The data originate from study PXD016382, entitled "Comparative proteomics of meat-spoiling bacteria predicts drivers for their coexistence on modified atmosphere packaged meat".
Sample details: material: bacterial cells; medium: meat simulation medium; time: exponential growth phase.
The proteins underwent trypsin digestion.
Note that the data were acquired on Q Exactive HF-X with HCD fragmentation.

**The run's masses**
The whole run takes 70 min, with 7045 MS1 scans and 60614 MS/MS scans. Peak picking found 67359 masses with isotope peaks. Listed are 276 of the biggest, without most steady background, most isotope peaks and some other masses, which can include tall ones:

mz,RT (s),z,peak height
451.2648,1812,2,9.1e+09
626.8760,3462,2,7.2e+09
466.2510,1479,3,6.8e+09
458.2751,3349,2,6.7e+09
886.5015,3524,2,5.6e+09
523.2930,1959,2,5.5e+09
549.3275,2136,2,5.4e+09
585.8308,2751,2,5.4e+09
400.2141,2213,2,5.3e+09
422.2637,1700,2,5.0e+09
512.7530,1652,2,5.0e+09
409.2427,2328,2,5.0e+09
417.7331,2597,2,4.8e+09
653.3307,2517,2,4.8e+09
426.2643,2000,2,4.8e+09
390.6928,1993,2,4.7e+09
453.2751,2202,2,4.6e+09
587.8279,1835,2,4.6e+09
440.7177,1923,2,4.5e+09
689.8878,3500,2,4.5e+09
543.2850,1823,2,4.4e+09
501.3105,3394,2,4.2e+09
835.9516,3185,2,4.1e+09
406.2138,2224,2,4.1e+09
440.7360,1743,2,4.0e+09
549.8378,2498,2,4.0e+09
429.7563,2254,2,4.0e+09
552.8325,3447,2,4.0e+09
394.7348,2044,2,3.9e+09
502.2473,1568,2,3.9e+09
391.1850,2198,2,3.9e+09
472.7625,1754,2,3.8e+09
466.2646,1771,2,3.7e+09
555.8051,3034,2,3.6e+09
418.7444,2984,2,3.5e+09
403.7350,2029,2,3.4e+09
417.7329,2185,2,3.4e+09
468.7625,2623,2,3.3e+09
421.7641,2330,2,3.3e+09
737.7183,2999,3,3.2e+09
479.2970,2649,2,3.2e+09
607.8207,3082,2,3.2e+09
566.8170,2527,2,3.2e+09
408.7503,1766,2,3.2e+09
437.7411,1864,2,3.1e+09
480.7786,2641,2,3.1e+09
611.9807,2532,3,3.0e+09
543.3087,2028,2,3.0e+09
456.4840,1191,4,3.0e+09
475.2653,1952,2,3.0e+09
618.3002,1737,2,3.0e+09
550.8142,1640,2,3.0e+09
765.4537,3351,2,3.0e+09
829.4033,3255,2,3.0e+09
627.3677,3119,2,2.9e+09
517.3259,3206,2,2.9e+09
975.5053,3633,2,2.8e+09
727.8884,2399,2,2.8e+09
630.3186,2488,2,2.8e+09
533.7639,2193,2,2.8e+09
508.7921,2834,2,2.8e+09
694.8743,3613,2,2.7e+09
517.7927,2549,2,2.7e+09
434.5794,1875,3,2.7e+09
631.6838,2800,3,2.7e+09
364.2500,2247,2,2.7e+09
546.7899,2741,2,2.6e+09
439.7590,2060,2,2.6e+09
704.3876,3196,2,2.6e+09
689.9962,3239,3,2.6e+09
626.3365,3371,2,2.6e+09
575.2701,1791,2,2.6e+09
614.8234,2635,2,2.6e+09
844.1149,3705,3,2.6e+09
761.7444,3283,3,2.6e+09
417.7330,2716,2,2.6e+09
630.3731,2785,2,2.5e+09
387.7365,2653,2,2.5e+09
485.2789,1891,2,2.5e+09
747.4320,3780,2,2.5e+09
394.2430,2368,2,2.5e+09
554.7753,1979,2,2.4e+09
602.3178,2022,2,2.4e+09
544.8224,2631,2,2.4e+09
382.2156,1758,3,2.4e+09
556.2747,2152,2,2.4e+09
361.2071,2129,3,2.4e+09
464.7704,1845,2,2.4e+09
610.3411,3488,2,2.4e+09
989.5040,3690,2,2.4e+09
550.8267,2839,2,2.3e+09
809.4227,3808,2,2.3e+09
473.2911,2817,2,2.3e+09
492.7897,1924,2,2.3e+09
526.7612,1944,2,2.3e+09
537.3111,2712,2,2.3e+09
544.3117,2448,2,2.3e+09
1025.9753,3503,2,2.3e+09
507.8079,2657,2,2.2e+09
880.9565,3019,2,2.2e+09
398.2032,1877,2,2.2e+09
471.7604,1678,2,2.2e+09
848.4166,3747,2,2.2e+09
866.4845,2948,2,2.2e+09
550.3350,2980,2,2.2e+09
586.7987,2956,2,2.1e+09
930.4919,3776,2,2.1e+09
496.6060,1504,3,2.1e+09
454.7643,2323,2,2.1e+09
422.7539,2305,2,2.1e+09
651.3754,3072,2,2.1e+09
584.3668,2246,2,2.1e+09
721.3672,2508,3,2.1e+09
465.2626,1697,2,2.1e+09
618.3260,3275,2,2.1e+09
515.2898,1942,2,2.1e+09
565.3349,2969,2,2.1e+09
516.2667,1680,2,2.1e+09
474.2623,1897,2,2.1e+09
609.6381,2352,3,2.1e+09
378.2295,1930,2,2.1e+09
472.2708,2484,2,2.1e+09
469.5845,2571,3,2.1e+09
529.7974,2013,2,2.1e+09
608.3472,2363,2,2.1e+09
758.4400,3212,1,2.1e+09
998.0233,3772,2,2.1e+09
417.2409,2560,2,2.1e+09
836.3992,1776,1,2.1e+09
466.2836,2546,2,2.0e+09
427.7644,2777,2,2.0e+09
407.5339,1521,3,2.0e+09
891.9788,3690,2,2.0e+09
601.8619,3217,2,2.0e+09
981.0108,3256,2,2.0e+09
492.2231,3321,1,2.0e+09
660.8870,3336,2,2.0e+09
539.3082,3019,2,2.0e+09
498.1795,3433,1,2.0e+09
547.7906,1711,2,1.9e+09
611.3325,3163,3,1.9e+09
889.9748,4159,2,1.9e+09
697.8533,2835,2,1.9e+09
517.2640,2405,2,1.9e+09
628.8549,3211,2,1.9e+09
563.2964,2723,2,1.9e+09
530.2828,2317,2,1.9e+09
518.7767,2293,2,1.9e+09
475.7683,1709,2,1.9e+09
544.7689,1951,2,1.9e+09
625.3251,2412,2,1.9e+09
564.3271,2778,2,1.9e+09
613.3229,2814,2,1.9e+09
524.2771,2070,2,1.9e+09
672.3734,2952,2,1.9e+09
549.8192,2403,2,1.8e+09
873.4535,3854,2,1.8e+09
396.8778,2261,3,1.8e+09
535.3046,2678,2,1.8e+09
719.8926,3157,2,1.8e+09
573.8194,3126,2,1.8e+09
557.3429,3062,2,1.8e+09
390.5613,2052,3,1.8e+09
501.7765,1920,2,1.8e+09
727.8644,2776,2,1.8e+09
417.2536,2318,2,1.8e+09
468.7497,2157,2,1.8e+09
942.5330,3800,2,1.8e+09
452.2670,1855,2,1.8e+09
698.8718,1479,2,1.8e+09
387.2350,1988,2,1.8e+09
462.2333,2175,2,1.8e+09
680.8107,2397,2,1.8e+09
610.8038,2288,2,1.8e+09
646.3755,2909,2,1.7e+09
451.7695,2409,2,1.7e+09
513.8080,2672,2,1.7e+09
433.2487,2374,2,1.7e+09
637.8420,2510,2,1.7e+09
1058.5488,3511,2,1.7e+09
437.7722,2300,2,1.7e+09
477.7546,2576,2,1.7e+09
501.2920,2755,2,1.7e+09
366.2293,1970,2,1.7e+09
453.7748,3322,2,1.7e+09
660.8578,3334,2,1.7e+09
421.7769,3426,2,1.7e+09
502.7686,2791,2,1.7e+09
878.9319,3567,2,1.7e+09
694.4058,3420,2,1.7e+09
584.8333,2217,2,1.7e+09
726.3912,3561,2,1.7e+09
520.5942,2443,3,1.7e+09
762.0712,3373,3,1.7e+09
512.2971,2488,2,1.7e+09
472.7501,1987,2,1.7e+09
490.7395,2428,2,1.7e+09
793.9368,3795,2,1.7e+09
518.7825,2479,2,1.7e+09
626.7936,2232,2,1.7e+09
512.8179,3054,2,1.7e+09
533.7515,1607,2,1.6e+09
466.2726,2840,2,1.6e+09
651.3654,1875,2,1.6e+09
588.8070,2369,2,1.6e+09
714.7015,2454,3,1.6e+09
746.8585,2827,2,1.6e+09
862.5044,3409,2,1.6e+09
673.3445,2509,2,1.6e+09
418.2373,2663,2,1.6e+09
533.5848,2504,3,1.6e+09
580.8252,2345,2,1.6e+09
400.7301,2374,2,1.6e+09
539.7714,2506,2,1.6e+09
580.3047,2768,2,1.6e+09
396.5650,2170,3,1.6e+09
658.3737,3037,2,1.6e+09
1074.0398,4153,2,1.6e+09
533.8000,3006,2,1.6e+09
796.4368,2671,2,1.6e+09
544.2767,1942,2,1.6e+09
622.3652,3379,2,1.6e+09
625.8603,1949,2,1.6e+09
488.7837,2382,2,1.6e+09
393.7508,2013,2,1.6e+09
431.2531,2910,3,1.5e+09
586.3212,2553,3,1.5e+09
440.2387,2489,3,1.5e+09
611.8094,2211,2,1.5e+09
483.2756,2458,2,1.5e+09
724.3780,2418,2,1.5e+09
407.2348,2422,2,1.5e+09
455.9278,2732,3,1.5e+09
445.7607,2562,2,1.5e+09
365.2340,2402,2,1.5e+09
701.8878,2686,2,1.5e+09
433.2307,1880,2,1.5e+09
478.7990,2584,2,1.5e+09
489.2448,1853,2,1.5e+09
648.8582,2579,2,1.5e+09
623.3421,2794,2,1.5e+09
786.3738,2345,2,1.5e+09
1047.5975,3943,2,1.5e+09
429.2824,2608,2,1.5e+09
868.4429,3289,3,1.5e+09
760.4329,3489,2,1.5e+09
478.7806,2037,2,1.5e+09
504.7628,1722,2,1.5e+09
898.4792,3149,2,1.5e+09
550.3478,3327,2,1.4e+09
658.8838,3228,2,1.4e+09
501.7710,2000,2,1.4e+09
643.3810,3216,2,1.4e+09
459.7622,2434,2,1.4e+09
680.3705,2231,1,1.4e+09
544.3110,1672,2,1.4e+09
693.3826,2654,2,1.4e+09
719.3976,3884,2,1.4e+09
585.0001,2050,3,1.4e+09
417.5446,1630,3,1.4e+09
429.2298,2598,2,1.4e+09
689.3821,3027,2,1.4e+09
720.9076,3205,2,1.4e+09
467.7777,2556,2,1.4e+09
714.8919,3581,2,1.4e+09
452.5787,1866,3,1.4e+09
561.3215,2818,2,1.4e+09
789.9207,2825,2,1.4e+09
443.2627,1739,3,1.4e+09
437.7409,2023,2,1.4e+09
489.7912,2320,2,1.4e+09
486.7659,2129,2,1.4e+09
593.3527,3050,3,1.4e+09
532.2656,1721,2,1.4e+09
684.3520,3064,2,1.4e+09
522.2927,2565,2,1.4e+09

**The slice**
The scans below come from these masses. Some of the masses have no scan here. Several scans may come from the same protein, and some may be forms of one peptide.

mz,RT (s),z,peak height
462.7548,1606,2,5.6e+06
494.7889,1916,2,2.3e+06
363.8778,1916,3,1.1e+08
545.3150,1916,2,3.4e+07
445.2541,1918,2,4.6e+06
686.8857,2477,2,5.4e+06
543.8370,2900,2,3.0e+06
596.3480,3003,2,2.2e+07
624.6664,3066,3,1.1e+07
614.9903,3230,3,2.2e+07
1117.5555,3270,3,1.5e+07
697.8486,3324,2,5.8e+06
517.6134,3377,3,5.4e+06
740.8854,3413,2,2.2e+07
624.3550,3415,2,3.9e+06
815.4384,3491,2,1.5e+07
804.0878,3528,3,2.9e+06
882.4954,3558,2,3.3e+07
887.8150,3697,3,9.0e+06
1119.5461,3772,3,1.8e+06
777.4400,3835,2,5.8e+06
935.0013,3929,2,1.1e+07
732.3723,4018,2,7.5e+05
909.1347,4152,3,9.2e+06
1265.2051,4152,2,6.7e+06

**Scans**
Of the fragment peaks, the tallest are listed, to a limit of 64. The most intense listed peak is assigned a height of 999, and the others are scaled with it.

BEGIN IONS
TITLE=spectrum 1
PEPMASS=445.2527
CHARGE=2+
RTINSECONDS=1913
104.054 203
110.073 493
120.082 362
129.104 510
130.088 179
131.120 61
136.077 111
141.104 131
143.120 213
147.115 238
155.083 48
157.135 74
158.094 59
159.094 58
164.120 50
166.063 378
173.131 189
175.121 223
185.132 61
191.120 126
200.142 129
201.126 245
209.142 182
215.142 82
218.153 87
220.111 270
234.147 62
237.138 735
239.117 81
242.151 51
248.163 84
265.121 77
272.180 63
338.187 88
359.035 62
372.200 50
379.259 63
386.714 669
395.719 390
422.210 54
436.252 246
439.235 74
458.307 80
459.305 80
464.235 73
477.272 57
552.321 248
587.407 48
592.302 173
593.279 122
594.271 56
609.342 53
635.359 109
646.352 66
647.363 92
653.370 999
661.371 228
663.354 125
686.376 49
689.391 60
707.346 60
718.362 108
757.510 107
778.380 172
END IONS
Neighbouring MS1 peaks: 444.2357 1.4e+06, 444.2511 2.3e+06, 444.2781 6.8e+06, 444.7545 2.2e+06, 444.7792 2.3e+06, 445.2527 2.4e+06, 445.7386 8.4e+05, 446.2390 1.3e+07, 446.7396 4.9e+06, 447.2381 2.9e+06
Annotation: 175.121 y1 +R; 439.235 y3 +TY; 653.370 y5 +TI; 395.719 y6++ +H; 237.138 b2 +VH; 338.187 b3 +T; 552.321 b5 +IT; 158.094 y1-NH3; 422.210 y3-NH3; 635.359 y5-H2O; 386.714 y6-H2O++; 209.142 a2; 436.252 parent-H2O++; 215.142 internal TI; 239.117 internal HT; 265.121 internal TY; 110.073 Imm-H; 136.077 Imm-Y
Shortlist:
1) VHTITYR 99%

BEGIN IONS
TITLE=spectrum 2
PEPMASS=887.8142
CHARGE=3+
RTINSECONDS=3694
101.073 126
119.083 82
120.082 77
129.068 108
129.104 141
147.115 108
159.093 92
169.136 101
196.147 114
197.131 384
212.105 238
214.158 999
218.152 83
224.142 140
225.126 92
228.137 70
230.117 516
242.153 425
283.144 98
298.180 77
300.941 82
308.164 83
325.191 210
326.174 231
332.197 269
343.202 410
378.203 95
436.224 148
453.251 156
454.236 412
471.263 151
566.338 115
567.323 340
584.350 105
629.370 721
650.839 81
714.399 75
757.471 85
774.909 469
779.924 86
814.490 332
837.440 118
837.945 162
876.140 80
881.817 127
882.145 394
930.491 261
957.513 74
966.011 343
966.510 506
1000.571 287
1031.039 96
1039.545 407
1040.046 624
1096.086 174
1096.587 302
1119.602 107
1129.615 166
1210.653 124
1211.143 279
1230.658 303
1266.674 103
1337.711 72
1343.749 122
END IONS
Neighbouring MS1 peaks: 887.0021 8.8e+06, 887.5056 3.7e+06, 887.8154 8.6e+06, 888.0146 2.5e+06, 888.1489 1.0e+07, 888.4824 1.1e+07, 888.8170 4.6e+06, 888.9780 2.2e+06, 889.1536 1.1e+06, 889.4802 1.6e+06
Annotation: 147.115 y1 +K; 218.152 y2 +A; 332.197 y3 +N; 629.370 y6 +PTV; 757.471 y7 +K; 814.490 y8 +G; 1000.571 y9 +W; 1129.615 y10 +E; 1230.658 y11 +T; 1343.749 y12 +L; 779.924 y14++ +NT; 837.440 y15++ +D; 930.491 y17++ +SV; 966.011 y18++ +A; 1039.545 y19++ +F; 1096.086 y20++ +L; 1210.653 y22++ +TQ; 242.153 b2 +QI; 343.202 b3 +T; 471.263 b4 +Q; 584.350 b5 +L; 129.104 y1-H2O; 1031.039 y19-NH3++; 224.142 b2-H2O; 225.126 b2-NH3; 325.191 b3-H2O; 326.174 b3-NH3; 453.251 b4-H2O; 454.236 b4-NH3; 566.338 b5-H2O; 567.323 b5-NH3; 101.073 a1; 214.158 a2; 881.817 parent-H2O+++; 882.145 parent-NH3+++; 212.105 internal TQ-H2O; 230.117 internal TQ; 298.180 internal PTV; 120.082 Imm-F; 159.093 Imm-W; 837.945 y15++ 13C; 966.510 y18++ 13C; 1040.046 y19++ 13C; 1096.587 y20++ 13C
Shortlist:
1) QITQLFASVDNTLTEWGKPTVNAK 99%

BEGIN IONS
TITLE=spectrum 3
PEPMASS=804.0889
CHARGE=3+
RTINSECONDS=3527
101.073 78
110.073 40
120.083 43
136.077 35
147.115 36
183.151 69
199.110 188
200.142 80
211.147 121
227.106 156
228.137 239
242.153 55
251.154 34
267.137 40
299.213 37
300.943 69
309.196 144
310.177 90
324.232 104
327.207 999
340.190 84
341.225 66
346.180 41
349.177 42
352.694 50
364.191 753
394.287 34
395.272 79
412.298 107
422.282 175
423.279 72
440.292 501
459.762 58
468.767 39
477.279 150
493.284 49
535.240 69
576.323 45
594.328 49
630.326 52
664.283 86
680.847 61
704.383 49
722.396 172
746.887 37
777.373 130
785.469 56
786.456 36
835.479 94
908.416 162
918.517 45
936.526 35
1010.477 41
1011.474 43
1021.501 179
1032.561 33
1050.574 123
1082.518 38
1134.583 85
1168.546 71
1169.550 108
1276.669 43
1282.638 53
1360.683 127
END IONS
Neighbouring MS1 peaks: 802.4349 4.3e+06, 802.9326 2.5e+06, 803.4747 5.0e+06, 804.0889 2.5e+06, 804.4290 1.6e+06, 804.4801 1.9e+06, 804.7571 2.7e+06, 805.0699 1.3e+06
Annotation: 147.115 y1 +K; 349.177 y3 +SD; 535.240 y5 +AD; 664.283 y6 +E; 777.373 y7 +L; 908.416 y8 +M; 1021.501 y9 +I; 1134.583 y10 +I; 1360.683 y12 +PE; 680.847 y12++; 251.154 b2 +HI; 493.284 b4 +EL; 594.328 b5 +T; 722.396 b6 +Q; 835.479 b7 +I; 936.526 b8 +T; 468.767 b8++; 1050.574 b9 +N; 1276.669 b11 +PE; 576.323 b5-H2O; 704.383 b6-H2O; 352.694 b6-H2O++; 918.517 b8-H2O; 459.762 b8-H2O++; 1032.561 b9-H2O; 630.326 b11-NH3++; 340.190 internal PEI; 101.073 Imm-Q; 110.073 Imm-H
Shortlist:
1) HIELTQITNPEIIMLEADSDK 99%

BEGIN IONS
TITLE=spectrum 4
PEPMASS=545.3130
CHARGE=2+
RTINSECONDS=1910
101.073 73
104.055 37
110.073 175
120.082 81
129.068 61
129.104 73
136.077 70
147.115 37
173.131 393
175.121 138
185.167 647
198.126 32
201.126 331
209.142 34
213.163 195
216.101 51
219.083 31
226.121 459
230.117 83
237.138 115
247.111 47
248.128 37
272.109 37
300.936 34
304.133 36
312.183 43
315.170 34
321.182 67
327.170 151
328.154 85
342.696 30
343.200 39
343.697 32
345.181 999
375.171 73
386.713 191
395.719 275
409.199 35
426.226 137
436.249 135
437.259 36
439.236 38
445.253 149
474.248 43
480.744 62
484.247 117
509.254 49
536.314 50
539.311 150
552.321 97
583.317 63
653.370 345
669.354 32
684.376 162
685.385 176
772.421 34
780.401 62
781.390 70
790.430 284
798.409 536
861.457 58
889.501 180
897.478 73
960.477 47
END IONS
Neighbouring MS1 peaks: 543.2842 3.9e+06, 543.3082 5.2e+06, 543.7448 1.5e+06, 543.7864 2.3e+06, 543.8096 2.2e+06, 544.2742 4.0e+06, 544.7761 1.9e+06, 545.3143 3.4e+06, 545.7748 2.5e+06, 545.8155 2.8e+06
Against scan 1, the neutral mass is about 200.12 Da heavier. The two peak together, so the shorter may have broken off the longer in the ion source. Shared peaks include scan 1's y1, y3, y5 and y6++. Shifted by that mass: that scan's b2 to 437.259 (b4 here).
Annotation: 175.121 y1 +R; 439.236 y3 +TY; 552.321 y4 +I; 653.370 y5 +T; 790.430 y6 +H; 395.719 y6++; 889.501 y7 +V; 445.253 y7++; 201.126 b2 +TV; 437.259 b4 +VH; 772.421 y6-H2O; 386.713 y6-H2O++; 436.249 y7-H2O++; 173.131 a2; 110.073 Imm-H; 136.077 Imm-Y
Shortlist:
1) TVVHTITYR 99%

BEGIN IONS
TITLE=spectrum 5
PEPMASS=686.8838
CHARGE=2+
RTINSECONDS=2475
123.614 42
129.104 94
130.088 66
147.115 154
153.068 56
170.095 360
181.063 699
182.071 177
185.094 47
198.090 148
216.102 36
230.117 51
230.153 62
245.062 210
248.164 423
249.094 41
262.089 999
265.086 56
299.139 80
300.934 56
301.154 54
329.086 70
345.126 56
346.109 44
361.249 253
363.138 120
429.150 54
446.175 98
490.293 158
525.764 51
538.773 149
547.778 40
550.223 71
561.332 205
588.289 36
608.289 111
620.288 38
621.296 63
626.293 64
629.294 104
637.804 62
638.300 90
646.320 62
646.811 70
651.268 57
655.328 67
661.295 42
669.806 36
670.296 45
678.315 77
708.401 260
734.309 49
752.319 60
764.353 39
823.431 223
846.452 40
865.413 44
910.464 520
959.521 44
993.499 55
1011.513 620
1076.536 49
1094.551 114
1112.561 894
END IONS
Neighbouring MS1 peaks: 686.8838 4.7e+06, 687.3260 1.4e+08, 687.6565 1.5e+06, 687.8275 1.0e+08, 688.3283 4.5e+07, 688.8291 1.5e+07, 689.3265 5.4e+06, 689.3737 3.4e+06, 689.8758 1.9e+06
Annotation: 147.115 y1 +K; 959.521 y9; 230.117 b2 +TQ; 301.154 b3 +A; 130.088 y1-NH3
Shortlist:
1) TQALIDASNQIAK 90%

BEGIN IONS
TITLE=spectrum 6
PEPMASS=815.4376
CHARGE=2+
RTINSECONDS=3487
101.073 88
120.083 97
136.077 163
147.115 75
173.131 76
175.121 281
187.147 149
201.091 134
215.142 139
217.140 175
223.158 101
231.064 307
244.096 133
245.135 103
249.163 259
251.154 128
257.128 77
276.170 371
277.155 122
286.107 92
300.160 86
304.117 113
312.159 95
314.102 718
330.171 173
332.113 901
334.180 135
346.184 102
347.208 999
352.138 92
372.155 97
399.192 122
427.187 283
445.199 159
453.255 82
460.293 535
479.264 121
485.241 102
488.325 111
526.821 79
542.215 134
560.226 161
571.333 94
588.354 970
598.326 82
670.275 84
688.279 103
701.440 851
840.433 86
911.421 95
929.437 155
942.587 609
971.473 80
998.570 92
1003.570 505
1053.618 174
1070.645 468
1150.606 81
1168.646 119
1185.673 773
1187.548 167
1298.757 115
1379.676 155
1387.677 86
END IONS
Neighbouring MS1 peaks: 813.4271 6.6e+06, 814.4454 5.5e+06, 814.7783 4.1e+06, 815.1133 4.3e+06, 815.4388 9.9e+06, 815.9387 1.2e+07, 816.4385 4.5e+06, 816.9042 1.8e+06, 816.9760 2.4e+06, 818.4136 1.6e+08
Annotation: 175.121 y1 +R; 276.170 y2 +T; 347.208 y3 +A; 460.293 y4 +I; 588.354 y5 +Q; 701.440 y6 +I; 942.587 y8 +QL; 1070.645 y9 +Q; 1185.673 y10 +D; 1298.757 y11 +L; 231.064 b2 +DD; 332.113 b3 +T; 445.199 b4 +L; 560.226 b5 +D; 929.437 b8 +QQL; 571.333 y5-NH3; 1053.618 y9-NH3; 526.821 y9-H2O++; 1168.646 y10-NH3; 314.102 b3-H2O; 427.187 b4-H2O; 542.215 b5-H2O; 670.275 b6-H2O; 911.421 b8-H2O; 304.117 a3; 187.147 internal TL-CO; 215.142 internal TL; 244.096 internal DQ; 257.128 internal QQ; 312.159 internal DTL-H2O; 330.171 internal DTL; 372.155 internal DQQ; 485.241 internal LDQQ; 101.073 Imm-Q
Shortlist:
1) DDTLDQQLIQIATR 99%

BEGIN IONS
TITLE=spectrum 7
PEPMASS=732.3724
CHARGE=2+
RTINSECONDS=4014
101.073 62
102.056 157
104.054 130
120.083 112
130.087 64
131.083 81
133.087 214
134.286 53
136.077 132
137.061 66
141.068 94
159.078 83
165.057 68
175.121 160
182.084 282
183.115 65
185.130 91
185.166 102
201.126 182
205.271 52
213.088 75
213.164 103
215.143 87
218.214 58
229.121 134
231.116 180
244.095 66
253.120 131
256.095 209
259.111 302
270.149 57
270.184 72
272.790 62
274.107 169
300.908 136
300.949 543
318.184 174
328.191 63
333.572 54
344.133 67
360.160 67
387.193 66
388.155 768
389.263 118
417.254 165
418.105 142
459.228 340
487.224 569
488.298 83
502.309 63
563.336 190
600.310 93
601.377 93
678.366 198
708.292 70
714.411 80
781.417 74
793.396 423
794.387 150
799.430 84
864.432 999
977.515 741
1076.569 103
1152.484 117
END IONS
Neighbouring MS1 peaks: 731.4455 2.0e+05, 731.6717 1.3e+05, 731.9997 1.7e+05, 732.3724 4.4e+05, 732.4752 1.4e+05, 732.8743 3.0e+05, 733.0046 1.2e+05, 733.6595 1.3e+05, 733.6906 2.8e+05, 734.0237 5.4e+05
Annotation: 175.121 y1 +R; 563.336 y4 +FQI; 678.366 y5 +D; 793.396 y6 +D; 864.432 y7 +A; 977.515 y8 +L; 259.111 b2 +[Gln->pyro-Glu]-QF; 388.155 b3 +E; 487.224 b4 +V; 600.310 b5 +L; 231.116 a2; 360.160 a3; 459.228 a4; 185.130 internal LA; 185.166 internal VL-CO; 201.126 internal EV-CO; 213.164 internal VL; 229.121 internal EV; 101.073 Imm-Q; 102.056 Imm-E; 120.083 Imm-F
Shortlist:
1) [Gln->pyro-Glu]-QFEVLADDFQIR 99%

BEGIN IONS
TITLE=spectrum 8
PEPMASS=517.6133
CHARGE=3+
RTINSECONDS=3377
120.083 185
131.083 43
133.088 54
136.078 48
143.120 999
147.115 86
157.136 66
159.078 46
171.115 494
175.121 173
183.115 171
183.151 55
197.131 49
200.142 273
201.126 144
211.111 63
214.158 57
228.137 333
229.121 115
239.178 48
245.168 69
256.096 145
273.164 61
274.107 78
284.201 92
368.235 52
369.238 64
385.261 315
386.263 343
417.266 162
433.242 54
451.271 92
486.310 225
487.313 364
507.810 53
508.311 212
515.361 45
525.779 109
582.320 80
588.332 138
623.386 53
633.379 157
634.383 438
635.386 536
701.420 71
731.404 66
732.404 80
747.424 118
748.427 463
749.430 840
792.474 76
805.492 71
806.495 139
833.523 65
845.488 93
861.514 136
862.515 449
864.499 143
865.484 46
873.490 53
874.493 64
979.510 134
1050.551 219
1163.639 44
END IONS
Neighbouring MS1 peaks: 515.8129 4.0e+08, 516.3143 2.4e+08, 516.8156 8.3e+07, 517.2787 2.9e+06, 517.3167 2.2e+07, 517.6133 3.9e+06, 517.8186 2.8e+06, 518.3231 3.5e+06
Annotation: 175.121 y1 +R; 451.271 y3 +YI; 588.332 y4 +H; 701.420 y5 +L; 979.510 y7 +DY; 1050.551 y8 +A; 525.779 y8++; 1163.639 y9 +I; 582.320 y9++; 229.121 b2 +ID; 211.111 b2-H2O; 201.126 a2; 136.078 Imm-Y
Shortlist:
1) IDSAIADYLHYIR via the M+1 peak 90%

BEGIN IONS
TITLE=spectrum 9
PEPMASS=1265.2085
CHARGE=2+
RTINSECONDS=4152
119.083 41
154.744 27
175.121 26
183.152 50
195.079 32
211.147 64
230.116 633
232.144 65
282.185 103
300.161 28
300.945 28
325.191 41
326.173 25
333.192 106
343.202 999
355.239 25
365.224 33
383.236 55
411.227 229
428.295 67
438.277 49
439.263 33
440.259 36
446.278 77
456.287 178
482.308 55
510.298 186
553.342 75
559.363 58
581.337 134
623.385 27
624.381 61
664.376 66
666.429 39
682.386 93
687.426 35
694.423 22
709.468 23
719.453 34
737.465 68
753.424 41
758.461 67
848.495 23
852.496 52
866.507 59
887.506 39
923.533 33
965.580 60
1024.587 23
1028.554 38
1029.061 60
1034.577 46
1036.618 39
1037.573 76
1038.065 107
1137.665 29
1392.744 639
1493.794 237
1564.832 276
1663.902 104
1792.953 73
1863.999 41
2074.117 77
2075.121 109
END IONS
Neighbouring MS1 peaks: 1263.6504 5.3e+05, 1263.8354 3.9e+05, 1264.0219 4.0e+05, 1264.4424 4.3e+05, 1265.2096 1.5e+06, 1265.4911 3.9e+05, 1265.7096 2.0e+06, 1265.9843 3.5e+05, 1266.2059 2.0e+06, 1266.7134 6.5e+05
Annotation: 175.121 y1 +R; 232.144 y2 +G; 333.192 y3 +T; 446.278 y4 +L; 559.363 y5 +L; 687.426 y6 +Q; 758.461 y7 +A; 887.506 y8 +E; 1034.577 y9 +F; 1392.744 y12 +PNF; 1493.794 y13 +T; 1564.832 y14 +A; 1663.902 y15 +V; 1792.953 y16 +E; 1863.999 y17 +A; 2074.117 y19 +PL; 1037.573 y19++; 230.116 b2 +TQ; 343.202 b3 +L; 456.287 b4 +L; 553.342 b5 +P; 666.429 b6 +L; 737.465 b7 +A; 866.507 b8 +E; 965.580 b9 +V; 1036.618 b10 +A; 1137.665 b11 +T; 1028.554 y19-H2O++; 1029.061 y19-NH3++; 325.191 b3-H2O; 326.173 b3-NH3; 438.277 b4-H2O; 439.263 b4-NH3; 719.453 b7-H2O; 848.495 b8-H2O; 428.295 a4; 709.468 a7; 183.152 internal LP-CO; 211.147 internal LP; 282.185 internal PLA; 300.161 internal AEV; 355.239 internal QLL; 411.227 internal PLAE; 510.298 internal PLAEV; 581.337 internal PLAEVA; 2075.121 y19 13C
Shortlist:
1) TQLLPLAEVATPNFFEAQLLTGR 99%

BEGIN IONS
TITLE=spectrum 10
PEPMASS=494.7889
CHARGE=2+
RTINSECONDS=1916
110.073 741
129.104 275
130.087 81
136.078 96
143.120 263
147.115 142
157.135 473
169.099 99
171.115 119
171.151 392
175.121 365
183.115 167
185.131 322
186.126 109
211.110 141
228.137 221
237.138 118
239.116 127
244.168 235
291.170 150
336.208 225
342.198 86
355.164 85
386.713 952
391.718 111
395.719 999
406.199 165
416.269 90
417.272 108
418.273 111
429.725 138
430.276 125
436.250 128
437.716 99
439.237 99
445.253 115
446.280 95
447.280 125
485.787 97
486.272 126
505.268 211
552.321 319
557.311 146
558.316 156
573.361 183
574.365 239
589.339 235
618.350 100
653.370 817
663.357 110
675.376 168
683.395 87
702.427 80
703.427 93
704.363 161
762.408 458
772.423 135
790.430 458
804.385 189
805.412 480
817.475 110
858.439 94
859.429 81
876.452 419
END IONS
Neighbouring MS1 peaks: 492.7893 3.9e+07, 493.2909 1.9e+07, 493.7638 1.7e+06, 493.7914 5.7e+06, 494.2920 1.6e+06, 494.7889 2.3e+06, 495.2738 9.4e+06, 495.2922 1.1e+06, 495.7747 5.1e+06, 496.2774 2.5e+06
Relative to scan 1, the neutral mass is about 99.07 Da heavier. Shared peaks include that scan's y1, y3, y5 and y6++. Moved by the same mass: scan 1's b2 to 336.208 (b3 here).
Annotation: 175.121 y1 +R; 439.237 y3 +TY; 552.321 y4 +I; 653.370 y5 +T; 790.430 y6 +H; 395.719 y6++; 445.253 y7++ +V; 336.208 b3 +VVH; 772.423 y6-H2O; 386.713 y6-H2O++; 436.250 y7-H2O++; 171.151 a2; 485.787 parent-H2O++; 486.272 parent-NH3++; 237.138 internal VH; 239.116 internal HT; 110.073 Imm-H; 136.078 Imm-Y
Shortlist:
1) VVHTITYR 99%

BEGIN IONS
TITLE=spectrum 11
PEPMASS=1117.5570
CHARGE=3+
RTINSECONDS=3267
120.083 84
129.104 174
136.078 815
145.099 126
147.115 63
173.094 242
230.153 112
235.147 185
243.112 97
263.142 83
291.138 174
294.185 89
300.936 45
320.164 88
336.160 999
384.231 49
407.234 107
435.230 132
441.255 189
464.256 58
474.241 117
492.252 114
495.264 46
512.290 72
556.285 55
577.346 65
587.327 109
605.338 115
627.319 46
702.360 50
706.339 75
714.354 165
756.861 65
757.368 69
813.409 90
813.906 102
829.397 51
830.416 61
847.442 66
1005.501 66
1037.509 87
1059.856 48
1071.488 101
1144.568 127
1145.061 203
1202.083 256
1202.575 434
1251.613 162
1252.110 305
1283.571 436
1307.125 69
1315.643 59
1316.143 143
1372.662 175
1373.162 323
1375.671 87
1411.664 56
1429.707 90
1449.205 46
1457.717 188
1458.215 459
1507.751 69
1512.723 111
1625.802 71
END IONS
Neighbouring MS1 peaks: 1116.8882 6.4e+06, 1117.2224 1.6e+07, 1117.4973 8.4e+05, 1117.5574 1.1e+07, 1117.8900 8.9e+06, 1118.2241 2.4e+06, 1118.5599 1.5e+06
Annotation: 147.115 y1 +K; 294.185 y2 +F; 441.255 y3 +F; 556.285 y4 +D; 627.319 y5 +A; 714.354 y6 +S; 1071.488 y9 +NQD; 1283.571 y11 +PD; 1411.664 y12 +K; 706.339 y12++; 1512.723 y13 +T; 756.861 y13++; 1625.802 y14 +I; 813.409 y14++; 1144.568 y20++; 1202.083 y21++ +D; 1251.613 y22++ +V; 1315.643 y23++ +Q; 1372.662 y24++ +N; 1457.717 y26++ +GL; 173.094 b2 +TA; 336.160 b3 +Y; 435.230 b4 +V; 492.252 b5 +G; 605.338 b6 +L; 847.442 b8 +NQ; 129.104 y1-H2O; 1307.125 y23-NH3++; 1449.205 y26-NH3++; 474.241 b5-H2O; 587.327 b6-H2O; 702.360 b7-NH3; 830.416 b8-NH3; 145.099 a2; 407.234 a4; 464.256 a5; 577.346 a6; 230.153 internal TK; 235.147 internal YV-CO; 243.112 internal NQ; 263.142 internal YV; 320.164 internal YVG; 384.231 internal VGLN; 120.083 Imm-F; 136.078 Imm-Y; 757.368 y13++ 13C; 813.906 y14++ 13C; 1145.061 y20++ 13C; 1202.575 y21++ 13C; 1252.110 y22++ 13C; 1316.143 y23++ 13C; 1373.162 y24++ 13C; 1458.215 y26++ 13C
Shortlist:
1) TAYVGLNQVDSQNSFVITKPDNQDSADFFK via the M+2 peak 80%
2) TAYVGLNQVDSQN[Deamidated]SFVITKPDNQDSADFFK via the M+1 peak 15%
The extra dalton could be deamidation or an isotope peak.

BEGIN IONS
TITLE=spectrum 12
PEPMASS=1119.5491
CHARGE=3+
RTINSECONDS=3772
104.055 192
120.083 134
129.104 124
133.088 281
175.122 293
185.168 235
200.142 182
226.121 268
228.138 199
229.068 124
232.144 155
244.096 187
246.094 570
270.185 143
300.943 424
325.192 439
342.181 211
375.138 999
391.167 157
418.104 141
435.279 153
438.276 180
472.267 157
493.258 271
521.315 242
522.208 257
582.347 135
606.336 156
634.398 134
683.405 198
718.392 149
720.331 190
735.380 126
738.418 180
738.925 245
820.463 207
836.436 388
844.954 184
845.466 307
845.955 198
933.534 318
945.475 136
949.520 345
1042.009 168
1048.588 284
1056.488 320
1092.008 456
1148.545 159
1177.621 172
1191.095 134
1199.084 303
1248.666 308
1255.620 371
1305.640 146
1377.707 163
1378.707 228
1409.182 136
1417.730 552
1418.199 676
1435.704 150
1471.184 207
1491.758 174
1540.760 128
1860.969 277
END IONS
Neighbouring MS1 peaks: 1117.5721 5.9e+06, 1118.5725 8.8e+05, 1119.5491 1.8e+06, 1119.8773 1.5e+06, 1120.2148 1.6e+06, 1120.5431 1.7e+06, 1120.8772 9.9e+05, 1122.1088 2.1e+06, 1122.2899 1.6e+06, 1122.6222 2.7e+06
Annotation: 175.122 y1 +R; 435.279 y3 +FI; 582.347 y4 +F; 683.405 y5 +T; 820.463 y6 +H; 933.534 y7 +L; 1378.707 y11; 1056.488 y20++; 1092.008 y21++ +A; 1148.545 y22++ +I; 1199.084 y23++ +T; 1255.620 y24++ +L; 246.094 b2 +MN; 375.138 b3 +E; 522.208 b4 +F; 1417.730 y12-H2O; 1409.182 y27-NH3++; 229.068 b2-NH3; 325.192 internal PQV; 391.167 internal NEF; 438.276 internal PQVL; 104.055 Imm-M; 120.083 Imm-F
Shortlist:
1) MNEFPQVLTIAGSDSDGSAGMQADLHTFFIR via the M+1 peak 85%

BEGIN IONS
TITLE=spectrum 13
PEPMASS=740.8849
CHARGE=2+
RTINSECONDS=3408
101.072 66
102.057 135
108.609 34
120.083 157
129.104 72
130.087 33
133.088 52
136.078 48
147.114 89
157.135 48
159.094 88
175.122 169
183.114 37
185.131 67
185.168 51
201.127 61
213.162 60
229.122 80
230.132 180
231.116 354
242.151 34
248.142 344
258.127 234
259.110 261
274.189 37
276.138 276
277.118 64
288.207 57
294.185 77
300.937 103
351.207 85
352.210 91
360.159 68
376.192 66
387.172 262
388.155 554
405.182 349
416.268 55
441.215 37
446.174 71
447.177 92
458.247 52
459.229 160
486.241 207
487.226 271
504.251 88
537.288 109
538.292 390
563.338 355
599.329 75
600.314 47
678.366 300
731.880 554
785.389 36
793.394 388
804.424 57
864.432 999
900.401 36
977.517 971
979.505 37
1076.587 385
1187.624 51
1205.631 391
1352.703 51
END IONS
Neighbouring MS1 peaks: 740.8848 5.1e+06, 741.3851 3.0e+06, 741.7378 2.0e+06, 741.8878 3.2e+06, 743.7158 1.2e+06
Relative to scan 7, this peptide measures about 17.03 Da heavier. Recurring here: scan 7's y1, y4, y5, y6, y7 and y8. Shifted by that mass: scan 7's b2 to 276.138, b3 to 405.182, b4 to 504.251.
Annotation: 175.122 y1 +R; 288.207 y2 +I; 416.268 y3 +Q; 563.338 y4 +F; 678.366 y5 +D; 793.394 y6 +D; 864.432 y7 +A; 977.517 y8 +L; 1076.587 y9 +V; 1205.631 y10 +E; 1352.703 y11 +F; 276.138 b2 +QF; 405.182 b3 +E; 504.251 b4 +V; 1187.624 y10-H2O; 258.127 b2-H2O; 259.110 b2-NH3; 387.172 b3-H2O; 388.155 b3-NH3; 486.241 b4-H2O; 487.226 b4-NH3; 599.329 b5-H2O; 600.314 b5-NH3; 785.389 b7-H2O; 101.072 a1; 248.142 a2; 731.880 parent-H2O++; 157.135 internal LA-CO; 185.131 internal LA; 185.168 internal VL-CO; 201.127 internal EV-CO; 213.162 internal VL; 229.122 internal EV; 242.151 internal QI; 376.192 internal FEV; 102.057 Imm-E; 120.083 Imm-F
Shortlist:
1) QFEVLADDFQIR 99%

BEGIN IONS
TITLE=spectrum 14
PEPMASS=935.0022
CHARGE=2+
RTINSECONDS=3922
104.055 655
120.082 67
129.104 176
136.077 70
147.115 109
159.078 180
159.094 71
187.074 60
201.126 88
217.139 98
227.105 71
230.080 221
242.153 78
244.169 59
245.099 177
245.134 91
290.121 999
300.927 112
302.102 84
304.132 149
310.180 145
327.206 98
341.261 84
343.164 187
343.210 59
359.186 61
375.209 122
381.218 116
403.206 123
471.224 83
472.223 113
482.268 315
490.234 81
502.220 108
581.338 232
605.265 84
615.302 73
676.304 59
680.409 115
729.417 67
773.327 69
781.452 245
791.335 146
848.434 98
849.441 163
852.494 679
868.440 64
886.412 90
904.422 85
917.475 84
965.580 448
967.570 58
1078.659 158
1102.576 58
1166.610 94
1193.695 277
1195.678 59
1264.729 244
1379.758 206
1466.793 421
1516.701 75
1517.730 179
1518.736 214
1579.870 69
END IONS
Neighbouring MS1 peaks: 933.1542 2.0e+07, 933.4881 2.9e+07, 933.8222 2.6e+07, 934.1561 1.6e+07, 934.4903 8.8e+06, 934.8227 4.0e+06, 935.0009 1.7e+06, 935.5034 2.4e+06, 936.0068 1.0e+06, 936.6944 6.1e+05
Annotation: 147.115 y1 +K; 310.180 y2 +Y; 381.218 y3 +A; 482.268 y4 +T; 581.338 y5 +V; 680.409 y6 +V; 781.452 y7 +T; 852.494 y8 +A; 965.580 y9 +I; 1078.659 y10 +L; 1193.695 y11 +D; 1264.729 y12 +A; 1379.758 y13 +D; 1466.793 y14 +S; 1579.870 y15 +L; 159.078 b2 +TG; 290.121 b3 +M; 403.206 b4 +L; 490.234 b5 +S; 605.265 b6 +D; 676.304 b7 +A; 791.335 b8 +D; 904.422 b9 +L; 129.104 y1-H2O; 472.223 b5-H2O; 773.327 b8-H2O; 886.412 b9-H2O; 375.209 a4; 187.074 internal DA; 201.126 internal LS; 217.139 internal ML-CO; 245.134 internal ML; 302.102 internal DAD; 104.055 Imm-M; 136.077 Imm-Y
Shortlist:
1) TGMLSDADLIATVVTAYK 99%

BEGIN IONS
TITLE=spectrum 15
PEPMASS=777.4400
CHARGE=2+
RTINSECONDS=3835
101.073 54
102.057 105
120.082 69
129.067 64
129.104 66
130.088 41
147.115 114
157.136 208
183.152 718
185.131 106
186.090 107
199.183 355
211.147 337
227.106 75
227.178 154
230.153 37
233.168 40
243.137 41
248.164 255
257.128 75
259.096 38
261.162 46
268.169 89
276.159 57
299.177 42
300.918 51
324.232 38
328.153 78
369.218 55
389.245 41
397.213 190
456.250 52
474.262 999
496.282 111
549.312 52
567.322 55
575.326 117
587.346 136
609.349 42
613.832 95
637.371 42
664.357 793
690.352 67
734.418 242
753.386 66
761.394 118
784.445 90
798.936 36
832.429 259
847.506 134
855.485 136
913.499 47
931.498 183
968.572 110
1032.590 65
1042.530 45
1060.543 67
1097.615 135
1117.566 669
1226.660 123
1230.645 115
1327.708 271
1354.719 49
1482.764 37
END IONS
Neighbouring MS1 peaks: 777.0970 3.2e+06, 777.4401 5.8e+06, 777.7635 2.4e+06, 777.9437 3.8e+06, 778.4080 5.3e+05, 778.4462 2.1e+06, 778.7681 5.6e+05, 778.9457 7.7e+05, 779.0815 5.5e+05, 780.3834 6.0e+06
Annotation: 147.115 y1 +K; 276.159 y2 +E; 389.245 y3 +L; 575.326 y4 +W; 690.352 y5 +D; 761.394 y6 +A; 832.429 y7 +A; 931.498 y8 +V; 1060.543 y9 +E; 1117.566 y10 +G; 1230.645 y11 +I; 1327.708 y12 +P; 664.357 y12++; 227.178 b2 +II; 324.232 b3 +P; 129.104 y1-H2O; 130.088 y1-NH3; 1042.530 y9-H2O; 199.183 a2; 268.169 internal PIG; 397.213 internal PIGE; 496.282 internal PIGEV; 567.322 internal PIGEVA; 102.057 Imm-E
Shortlist:
1) IIPIGEVAADWLEK 99%
Further peaks fit a co-eluting peptide: AITTLHFALEEAGQLFIPETK (3+, m/z 777.10): 185.131 b2; 248.164 y2; 474.262 y4; 587.346 y5; 637.371 b6; 734.418 y6; 784.445 b7; 847.506 y7; 855.485 b8; 968.572 b9; 1032.590 y9; 1097.615 b10; 1226.660 b11; 1354.719 b13

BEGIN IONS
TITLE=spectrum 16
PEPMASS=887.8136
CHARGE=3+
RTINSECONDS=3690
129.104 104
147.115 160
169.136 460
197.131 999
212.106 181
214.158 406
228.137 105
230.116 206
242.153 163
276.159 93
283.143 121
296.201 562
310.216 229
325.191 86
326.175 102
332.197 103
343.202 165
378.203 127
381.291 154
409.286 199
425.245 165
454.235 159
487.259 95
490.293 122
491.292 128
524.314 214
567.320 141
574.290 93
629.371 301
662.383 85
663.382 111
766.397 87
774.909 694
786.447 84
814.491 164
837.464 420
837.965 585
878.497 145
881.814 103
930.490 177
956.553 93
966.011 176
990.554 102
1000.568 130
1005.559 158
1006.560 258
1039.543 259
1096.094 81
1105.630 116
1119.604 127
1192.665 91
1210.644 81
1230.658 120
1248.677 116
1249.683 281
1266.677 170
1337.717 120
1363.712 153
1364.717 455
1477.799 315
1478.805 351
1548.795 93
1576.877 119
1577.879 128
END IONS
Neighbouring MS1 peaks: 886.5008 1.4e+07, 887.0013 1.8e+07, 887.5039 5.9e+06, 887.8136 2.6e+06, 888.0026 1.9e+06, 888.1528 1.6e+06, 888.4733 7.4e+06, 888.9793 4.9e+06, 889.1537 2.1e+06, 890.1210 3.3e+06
The same precursor as scan 2 and at about the same time. Recurring here: scan 2's y8, y9, y11, y17++, y18++, y19++, y20++ and y22++.
Annotation: 147.115 y1 +K; 332.197 y3 +NA; 629.371 y6 +PTV; 814.491 y8 +GK; 1000.568 y9 +W; 1230.658 y11 +TE; 930.490 y17++; 966.011 y18++ +A; 1039.543 y19++ +F; 1096.094 y20++ +L; 1210.644 y22++ +TQ; 242.153 b2 +QI; 343.202 b3 +T; 129.104 y1-H2O; 325.191 b3-H2O; 326.175 b3-NH3; 454.235 b4-NH3; 567.320 b5-NH3; 214.158 a2; 881.814 parent-H2O+++
Shortlist:
1) QITQLFASVDNTLTEWGKPTVNAK 99%
Further peaks fit a co-eluting peptide: VPVIDGSVTELTATLEK (2+, m/z 886.50): 197.131 b2; 276.159 y2; 296.201 b3; 409.286 b4; 490.293 y4; 524.314 b5; 662.383 y6; 1005.559 y9; 1248.677 y12; 1363.712 y13

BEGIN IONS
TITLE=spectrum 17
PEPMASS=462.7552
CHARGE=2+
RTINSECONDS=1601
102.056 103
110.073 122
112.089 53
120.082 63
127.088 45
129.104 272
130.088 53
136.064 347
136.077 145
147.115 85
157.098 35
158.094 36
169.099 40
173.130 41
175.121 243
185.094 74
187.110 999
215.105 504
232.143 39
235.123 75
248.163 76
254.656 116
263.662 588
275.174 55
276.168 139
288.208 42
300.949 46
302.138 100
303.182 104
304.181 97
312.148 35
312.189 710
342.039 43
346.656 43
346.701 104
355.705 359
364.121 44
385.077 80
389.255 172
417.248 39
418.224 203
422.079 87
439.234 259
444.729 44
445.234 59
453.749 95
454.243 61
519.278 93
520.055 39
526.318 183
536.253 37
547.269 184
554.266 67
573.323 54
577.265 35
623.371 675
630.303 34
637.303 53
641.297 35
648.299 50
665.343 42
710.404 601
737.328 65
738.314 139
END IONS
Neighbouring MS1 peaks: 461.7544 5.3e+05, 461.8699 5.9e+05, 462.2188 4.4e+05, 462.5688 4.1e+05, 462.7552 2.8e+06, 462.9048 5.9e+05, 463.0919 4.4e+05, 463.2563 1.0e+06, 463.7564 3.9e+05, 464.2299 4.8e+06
Annotation: 175.121 y1 +R; 288.208 y2 +L; 389.255 y3 +T; 526.318 y4 +H; 263.662 y4++; 623.371 y5 +P; 312.189 y5++; 710.404 y6 +S; 355.705 y6++; 215.105 b2 +DV; 302.138 b3 +S; 536.253 b5 +PH; 637.303 b6 +T; 158.094 y1-NH3; 254.656 y4-H2O++; 303.182 y5-H2O++; 346.701 y6-H2O++; 187.110 a2; 453.749 parent-H2O++; 454.243 parent-NH3++; 157.098 internal SP-CO; 185.094 internal SP; 235.123 internal PH; 110.073 Imm-H; 112.089 Imm-R-NH3
Shortlist:
1) DVSPHTLR 99%

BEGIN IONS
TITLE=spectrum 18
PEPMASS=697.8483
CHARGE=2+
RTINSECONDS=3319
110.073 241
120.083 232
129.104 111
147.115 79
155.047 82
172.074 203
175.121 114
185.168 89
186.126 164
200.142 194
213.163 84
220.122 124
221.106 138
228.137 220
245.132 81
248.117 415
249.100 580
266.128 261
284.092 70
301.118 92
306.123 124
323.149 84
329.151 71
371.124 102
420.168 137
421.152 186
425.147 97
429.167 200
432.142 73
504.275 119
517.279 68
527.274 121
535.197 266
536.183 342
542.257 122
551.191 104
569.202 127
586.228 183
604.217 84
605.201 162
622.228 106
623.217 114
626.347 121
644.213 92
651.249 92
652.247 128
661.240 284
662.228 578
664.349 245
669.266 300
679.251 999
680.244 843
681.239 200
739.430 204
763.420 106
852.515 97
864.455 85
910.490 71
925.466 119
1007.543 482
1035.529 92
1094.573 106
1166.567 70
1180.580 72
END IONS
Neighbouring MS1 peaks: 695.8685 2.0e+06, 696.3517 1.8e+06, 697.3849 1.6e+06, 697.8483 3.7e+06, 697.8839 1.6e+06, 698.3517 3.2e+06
Annotation: 175.121 y1 +R; 517.279 y4 +LND; 664.349 y5 +F; 763.420 y6 +V; 910.490 y7 +F; 1007.543 y8 +P; 504.275 y8++; 1094.573 y9 +S; 172.074 b2 +GN; 301.118 b3 +E; 155.047 b2-NH3; 284.092 b3-NH3; 371.124 b4-NH3; 120.083 Imm-F
Shortlist:
1) GNESPFVFLNDR 99%

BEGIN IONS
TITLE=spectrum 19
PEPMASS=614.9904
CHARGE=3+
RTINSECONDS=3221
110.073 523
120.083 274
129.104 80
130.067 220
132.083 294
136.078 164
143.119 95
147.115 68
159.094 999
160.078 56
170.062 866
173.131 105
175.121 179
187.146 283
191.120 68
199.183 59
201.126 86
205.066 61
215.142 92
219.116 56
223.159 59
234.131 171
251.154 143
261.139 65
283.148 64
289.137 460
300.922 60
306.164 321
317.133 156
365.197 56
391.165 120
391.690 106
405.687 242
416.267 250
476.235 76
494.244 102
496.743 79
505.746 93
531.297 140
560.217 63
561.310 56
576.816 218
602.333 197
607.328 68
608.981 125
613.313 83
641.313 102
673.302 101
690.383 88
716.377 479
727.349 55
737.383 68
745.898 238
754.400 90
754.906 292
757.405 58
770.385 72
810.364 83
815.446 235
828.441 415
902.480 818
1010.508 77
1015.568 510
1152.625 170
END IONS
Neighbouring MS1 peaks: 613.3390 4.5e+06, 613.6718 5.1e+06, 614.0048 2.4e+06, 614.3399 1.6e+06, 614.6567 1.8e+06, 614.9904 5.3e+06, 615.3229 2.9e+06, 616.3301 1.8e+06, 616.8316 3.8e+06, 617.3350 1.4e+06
Annotation: 175.121 y1 +R; 416.267 y3 +QI; 531.297 y4 +D; 602.333 y5 +A; 716.377 y6 +N; 815.446 y7 +V; 902.480 y8 +S; 1015.568 y9 +L; 1152.625 y10 +H; 576.816 y10++; 690.383 y12++ +NL; 754.906 y13++ +E; 828.441 y14++ +F; 745.898 y13-H2O++; 560.217 b4-NH3; 673.302 b5-NH3; 810.364 b6-NH3; 405.687 b6-NH3++; 505.746 b8-NH3++; 306.164 a2; 608.981 parent-NH3+++; 173.131 internal LS-CO; 201.126 internal LS; 223.159 internal LH-CO; 251.154 internal LH; 365.197 internal NLH; 391.165 internal FEN; 494.244 internal ENLH; 110.073 Imm-H; 120.083 Imm-F; 159.094 Imm-W
Shortlist:
1) WFENLHLSVNADQIR via the M+1 peak 99%

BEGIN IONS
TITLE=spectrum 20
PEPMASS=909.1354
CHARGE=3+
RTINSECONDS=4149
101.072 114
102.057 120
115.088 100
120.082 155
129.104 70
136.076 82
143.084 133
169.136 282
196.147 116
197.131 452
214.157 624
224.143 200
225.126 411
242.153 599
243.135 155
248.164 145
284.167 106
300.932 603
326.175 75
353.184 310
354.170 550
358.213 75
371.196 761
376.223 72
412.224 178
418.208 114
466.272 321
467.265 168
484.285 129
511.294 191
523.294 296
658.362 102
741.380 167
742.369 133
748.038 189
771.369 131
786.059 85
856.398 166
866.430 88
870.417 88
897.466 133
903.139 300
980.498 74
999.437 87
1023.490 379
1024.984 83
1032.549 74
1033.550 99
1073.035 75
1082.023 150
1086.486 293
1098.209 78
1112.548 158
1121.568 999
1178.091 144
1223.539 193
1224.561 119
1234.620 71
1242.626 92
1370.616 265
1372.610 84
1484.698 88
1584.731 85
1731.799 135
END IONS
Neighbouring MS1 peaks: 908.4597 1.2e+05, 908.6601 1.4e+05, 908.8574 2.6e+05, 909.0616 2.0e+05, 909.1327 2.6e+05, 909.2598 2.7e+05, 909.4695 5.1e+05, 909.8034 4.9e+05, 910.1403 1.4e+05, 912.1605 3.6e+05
Annotation: 248.164 y2 +TK; 376.223 y3 +Q; 523.294 y4 +F; 870.417 y7 +MTD; 999.437 y8 +E; 1086.486 y9 +S; 1223.539 y10 +H; 1370.616 y11 +F; 742.369 y12++ +I; 1584.731 y13 +T; 1731.799 y14 +F; 866.430 y14++; 1023.490 y17++ +SQV; 1073.035 y18++ +V; 1121.568 y19++ +P; 1178.091 y20++ +L; 1242.626 y21++ +E; 242.153 b2 +QL; 371.196 b3 +E; 484.285 b4 +L; 129.104 y1-H2O; 358.213 y3-H2O; 1112.548 y19-H2O++; 224.143 b2-H2O; 225.126 b2-NH3; 353.184 b3-H2O; 354.170 b3-NH3; 466.272 b4-H2O; 101.072 a1; 214.157 a2; 903.139 parent-H2O+++; 169.136 internal PV-CO; 197.131 internal PV; 243.135 internal LE; 412.224 internal PVSQ; 511.294 internal PVSQV; 658.362 internal PVSQVF; 102.057 Imm-E; 120.082 Imm-F
Shortlist:
1) QLELPVSQVFTIFHSEMTDFQTK 99%

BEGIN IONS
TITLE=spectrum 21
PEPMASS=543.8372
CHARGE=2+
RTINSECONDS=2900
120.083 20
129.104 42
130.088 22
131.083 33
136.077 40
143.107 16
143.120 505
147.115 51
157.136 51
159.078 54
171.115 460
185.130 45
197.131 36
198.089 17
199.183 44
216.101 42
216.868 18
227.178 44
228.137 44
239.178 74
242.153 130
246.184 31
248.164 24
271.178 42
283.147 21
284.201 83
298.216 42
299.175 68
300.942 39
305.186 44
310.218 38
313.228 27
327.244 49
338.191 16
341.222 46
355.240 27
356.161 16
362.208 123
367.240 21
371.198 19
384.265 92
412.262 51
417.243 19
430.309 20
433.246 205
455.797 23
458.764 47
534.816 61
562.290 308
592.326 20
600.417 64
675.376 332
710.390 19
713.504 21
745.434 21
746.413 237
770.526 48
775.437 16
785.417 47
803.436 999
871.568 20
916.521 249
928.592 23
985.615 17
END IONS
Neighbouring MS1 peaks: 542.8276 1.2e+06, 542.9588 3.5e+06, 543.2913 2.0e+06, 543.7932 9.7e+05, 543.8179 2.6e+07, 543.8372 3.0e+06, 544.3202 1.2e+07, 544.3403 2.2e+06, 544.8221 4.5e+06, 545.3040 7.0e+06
Annotation: 147.115 y1 +K; 246.184 y2 +V; 430.309 y4 +AI; 600.417 y6 +GL; 713.504 y7 +L; 770.526 y8 +G; 871.568 y9 +T; 928.592 y10 +G; 985.615 y11 +G; 159.078 b2 +TG; 216.101 b3 +G; 129.104 y1-H2O; 130.088 y1-NH3; 455.797 y10-H2O++; 198.089 b3-H2O; 356.161 b5-H2O; 710.390 b9-H2O; 131.083 a2
Shortlist:
1) TGGTGLGLAIVK 90%
Further peaks fit a co-eluting peptide: GLLGAIEAGGTK (2+, m/z 543.82): 171.115 b2; 248.164 y2; 284.201 b3; 305.186 y3; 341.222 b4; 362.208 y4; 412.262 b5; 433.246 y5; 562.290 y6; 675.376 y7; 746.413 y8; 803.436 y9; 916.521 y10

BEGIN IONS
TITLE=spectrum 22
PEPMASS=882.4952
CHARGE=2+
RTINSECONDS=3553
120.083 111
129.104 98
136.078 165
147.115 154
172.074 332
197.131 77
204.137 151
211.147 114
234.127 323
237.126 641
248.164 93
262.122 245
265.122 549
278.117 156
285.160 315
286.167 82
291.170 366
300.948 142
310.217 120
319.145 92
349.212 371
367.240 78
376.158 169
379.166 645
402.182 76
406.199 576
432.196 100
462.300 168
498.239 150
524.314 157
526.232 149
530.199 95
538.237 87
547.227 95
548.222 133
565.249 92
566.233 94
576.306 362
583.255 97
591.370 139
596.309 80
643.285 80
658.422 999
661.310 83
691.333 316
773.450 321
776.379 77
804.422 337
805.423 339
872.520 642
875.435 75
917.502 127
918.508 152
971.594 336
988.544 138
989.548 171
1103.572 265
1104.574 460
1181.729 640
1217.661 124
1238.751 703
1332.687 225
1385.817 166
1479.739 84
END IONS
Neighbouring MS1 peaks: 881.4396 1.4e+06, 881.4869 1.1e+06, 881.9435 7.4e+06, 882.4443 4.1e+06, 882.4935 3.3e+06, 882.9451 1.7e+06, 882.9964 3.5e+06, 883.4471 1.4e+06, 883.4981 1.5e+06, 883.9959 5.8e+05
Annotation: 147.115 y1 +K; 248.164 y2 +T; 349.212 y3 +T; 462.300 y4 +I; 658.422 y6 +PV; 773.450 y7 +D; 872.520 y8 +V; 971.594 y9 +V; 1181.729 y11 +PL; 591.370 y11++; 1238.751 y12 +G; 1385.817 y13 +F; 265.122 b2 +TY; 379.166 b3 +N; 526.232 b4 +F; 583.255 b5 +G; 129.104 y1-H2O; 565.249 b5-H2O; 566.233 b5-NH3; 776.379 b7-NH3; 875.435 b8-NH3; 237.126 a2; 498.239 a4; 197.131 internal PV; 211.147 internal PL; 234.127 internal NF-CO; 262.122 internal NF; 278.117 internal YN; 310.217 internal PLV; 319.145 internal NFG; 367.240 internal GPLV; 524.314 internal PLVVD; 120.083 Imm-F; 136.078 Imm-Y
Shortlist:
1) TYNFGPLVVDPVITTK 99%

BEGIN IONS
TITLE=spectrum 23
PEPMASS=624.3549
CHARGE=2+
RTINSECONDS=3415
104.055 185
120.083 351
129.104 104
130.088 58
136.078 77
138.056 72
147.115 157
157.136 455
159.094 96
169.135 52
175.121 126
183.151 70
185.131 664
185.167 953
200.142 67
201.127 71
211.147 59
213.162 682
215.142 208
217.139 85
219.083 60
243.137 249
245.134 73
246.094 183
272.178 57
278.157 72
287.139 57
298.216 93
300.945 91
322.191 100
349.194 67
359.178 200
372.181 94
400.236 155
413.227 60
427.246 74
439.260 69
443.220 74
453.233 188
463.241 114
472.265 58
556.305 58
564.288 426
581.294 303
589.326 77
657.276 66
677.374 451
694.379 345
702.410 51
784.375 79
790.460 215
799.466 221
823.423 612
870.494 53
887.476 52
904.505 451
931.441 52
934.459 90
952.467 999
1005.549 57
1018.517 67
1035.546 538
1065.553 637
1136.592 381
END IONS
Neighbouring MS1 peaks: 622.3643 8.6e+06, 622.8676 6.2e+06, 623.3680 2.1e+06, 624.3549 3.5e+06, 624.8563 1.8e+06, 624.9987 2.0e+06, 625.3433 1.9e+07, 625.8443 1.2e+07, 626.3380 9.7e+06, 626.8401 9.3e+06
Annotation: 147.115 y1 +K; 278.157 y2 +M; 349.194 y3 +A; 463.241 y4 +N; 564.288 y5 +T; 677.374 y6 +I; 790.460 y7 +L; 904.505 y8 +N; 1035.546 y9 +M; 213.162 b2 +VL; 129.104 y1-H2O; 130.088 y1-NH3; 887.476 y8-NH3; 1018.517 y9-NH3; 185.167 a2; 287.139 internal TNA; 359.178 internal LMN; 472.265 internal LMNL; 104.055 Imm-M
Shortlist:
1) VLMNLITNAMK 99%
Further peaks fit a co-eluting peptide: IAIEELQMFR (2+, m/z 625.34): 175.121 y1; 185.131 b2; 298.216 b3; 322.191 y2; 453.233 y3; 556.305 b5; 581.294 y4; 694.379 y5; 823.423 y6; 952.467 y7; 1065.553 y8; 1136.592 y9

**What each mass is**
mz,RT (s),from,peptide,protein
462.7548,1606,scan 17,DVSPHTLR,xerD
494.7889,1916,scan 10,VVHTITYR,Nitrate ABC transporter ATPase (A0A9Q3SXX8)
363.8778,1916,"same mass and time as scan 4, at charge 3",TVVHTITYR,Nitrate ABC transporter ATPase (A0A9Q3SXX8)
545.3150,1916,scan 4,TVVHTITYR,Nitrate ABC transporter ATPase (A0A9Q3SXX8)
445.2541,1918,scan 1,VHTITYR,Nitrate ABC transporter ATPase (A0A9Q3SXX8)
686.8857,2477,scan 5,TQALIDASNQIAK,histidine kinase (A0A9Q3SW58)
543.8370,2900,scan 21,TGGTGLGLAIVK,histidine kinase (A0A9Q3SW58)
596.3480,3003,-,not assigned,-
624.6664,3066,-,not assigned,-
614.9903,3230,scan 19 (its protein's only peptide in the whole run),WFENLHLSVNADQIR via the M+1 peak,AI-2E family transporter (A0A9Q3STX6) (rests on one peptide)
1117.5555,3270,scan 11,TAYVGLNQVDSQNSFVITKPDNQDSADFFK via the M+2 peak (uncertain),Nitrate ABC transporter ATPase (A0A9Q3SXX8)
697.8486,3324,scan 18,GNESPFVFLNDR,xerD
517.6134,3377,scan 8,IDSAIADYLHYIR via the M+1 peak,xerD
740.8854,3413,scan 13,QFEVLADDFQIR,thiD
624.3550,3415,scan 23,VLMNLITNAMK,histidine kinase (A0A9Q3SW58)
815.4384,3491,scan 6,DDTLDQQLIQIATR,Nitrate ABC transporter ATPase (A0A9Q3SXX8)
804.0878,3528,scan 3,HIELTQITNPEIIMLEADSDK,histidine kinase (A0A9Q3SW58)
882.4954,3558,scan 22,TYNFGPLVVDPVITTK,thiD
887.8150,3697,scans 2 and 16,QITQLFASVDNTLTEWGKPTVNAK,Nitrate ABC transporter ATPase (A0A9Q3SXX8)
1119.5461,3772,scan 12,MNEFPQVLTIAGSDSDGSAGMQADLHTFFIR via the M+1 peak,thiD
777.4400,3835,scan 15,IIPIGEVAADWLEK,xerD
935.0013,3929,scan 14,TGMLSDADLIATVVTAYK,thiD
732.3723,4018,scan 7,[Gln->pyro-Glu]-QFEVLADDFQIR,thiD
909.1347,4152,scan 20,QLELPVSQVFTIFHSEMTDFQTK,Nitrate ABC transporter ATPase (A0A9Q3SXX8)
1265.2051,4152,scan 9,TQLLPLAEVATPNFFEAQLLTGR,thiD

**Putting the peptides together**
- Scans 1, 2, 4, 6, 10, 11, 16 and 20: 7 peptides of Nitrate ABC transporter ATPase (C122C_0766, A0A9Q3SXX8). These scans cover residues 86-99, 103-111, 202-225, 238-260 and 262-291 of its 313 residues.
- Scans 3, 5, 21 and 23: 4 peptides of histidine kinase (C122C_0780, A0A9Q3SW58). These scans cover residues 108-120, 233-253, 257-267 and 320-331 of its 361 residues.
- Scans 7, 9, 12, 13, 14 and 22: 5 peptides of Hydroxymethylpyrimidine/phosphomethylpyrimidine kinase (thiD, A0A9Q3SVZ3). These scans cover residues 1-31, 64-75, 79-112 and 128-150 of its 268 residues.
- Scans 8, 15, 17 and 18: 4 peptides of Tyrosine recombinase XerD (xerD, A0ABP2B1K2). These scans cover residues 5-17, 179-192, 204-215 and 240-247 of its 298 residues.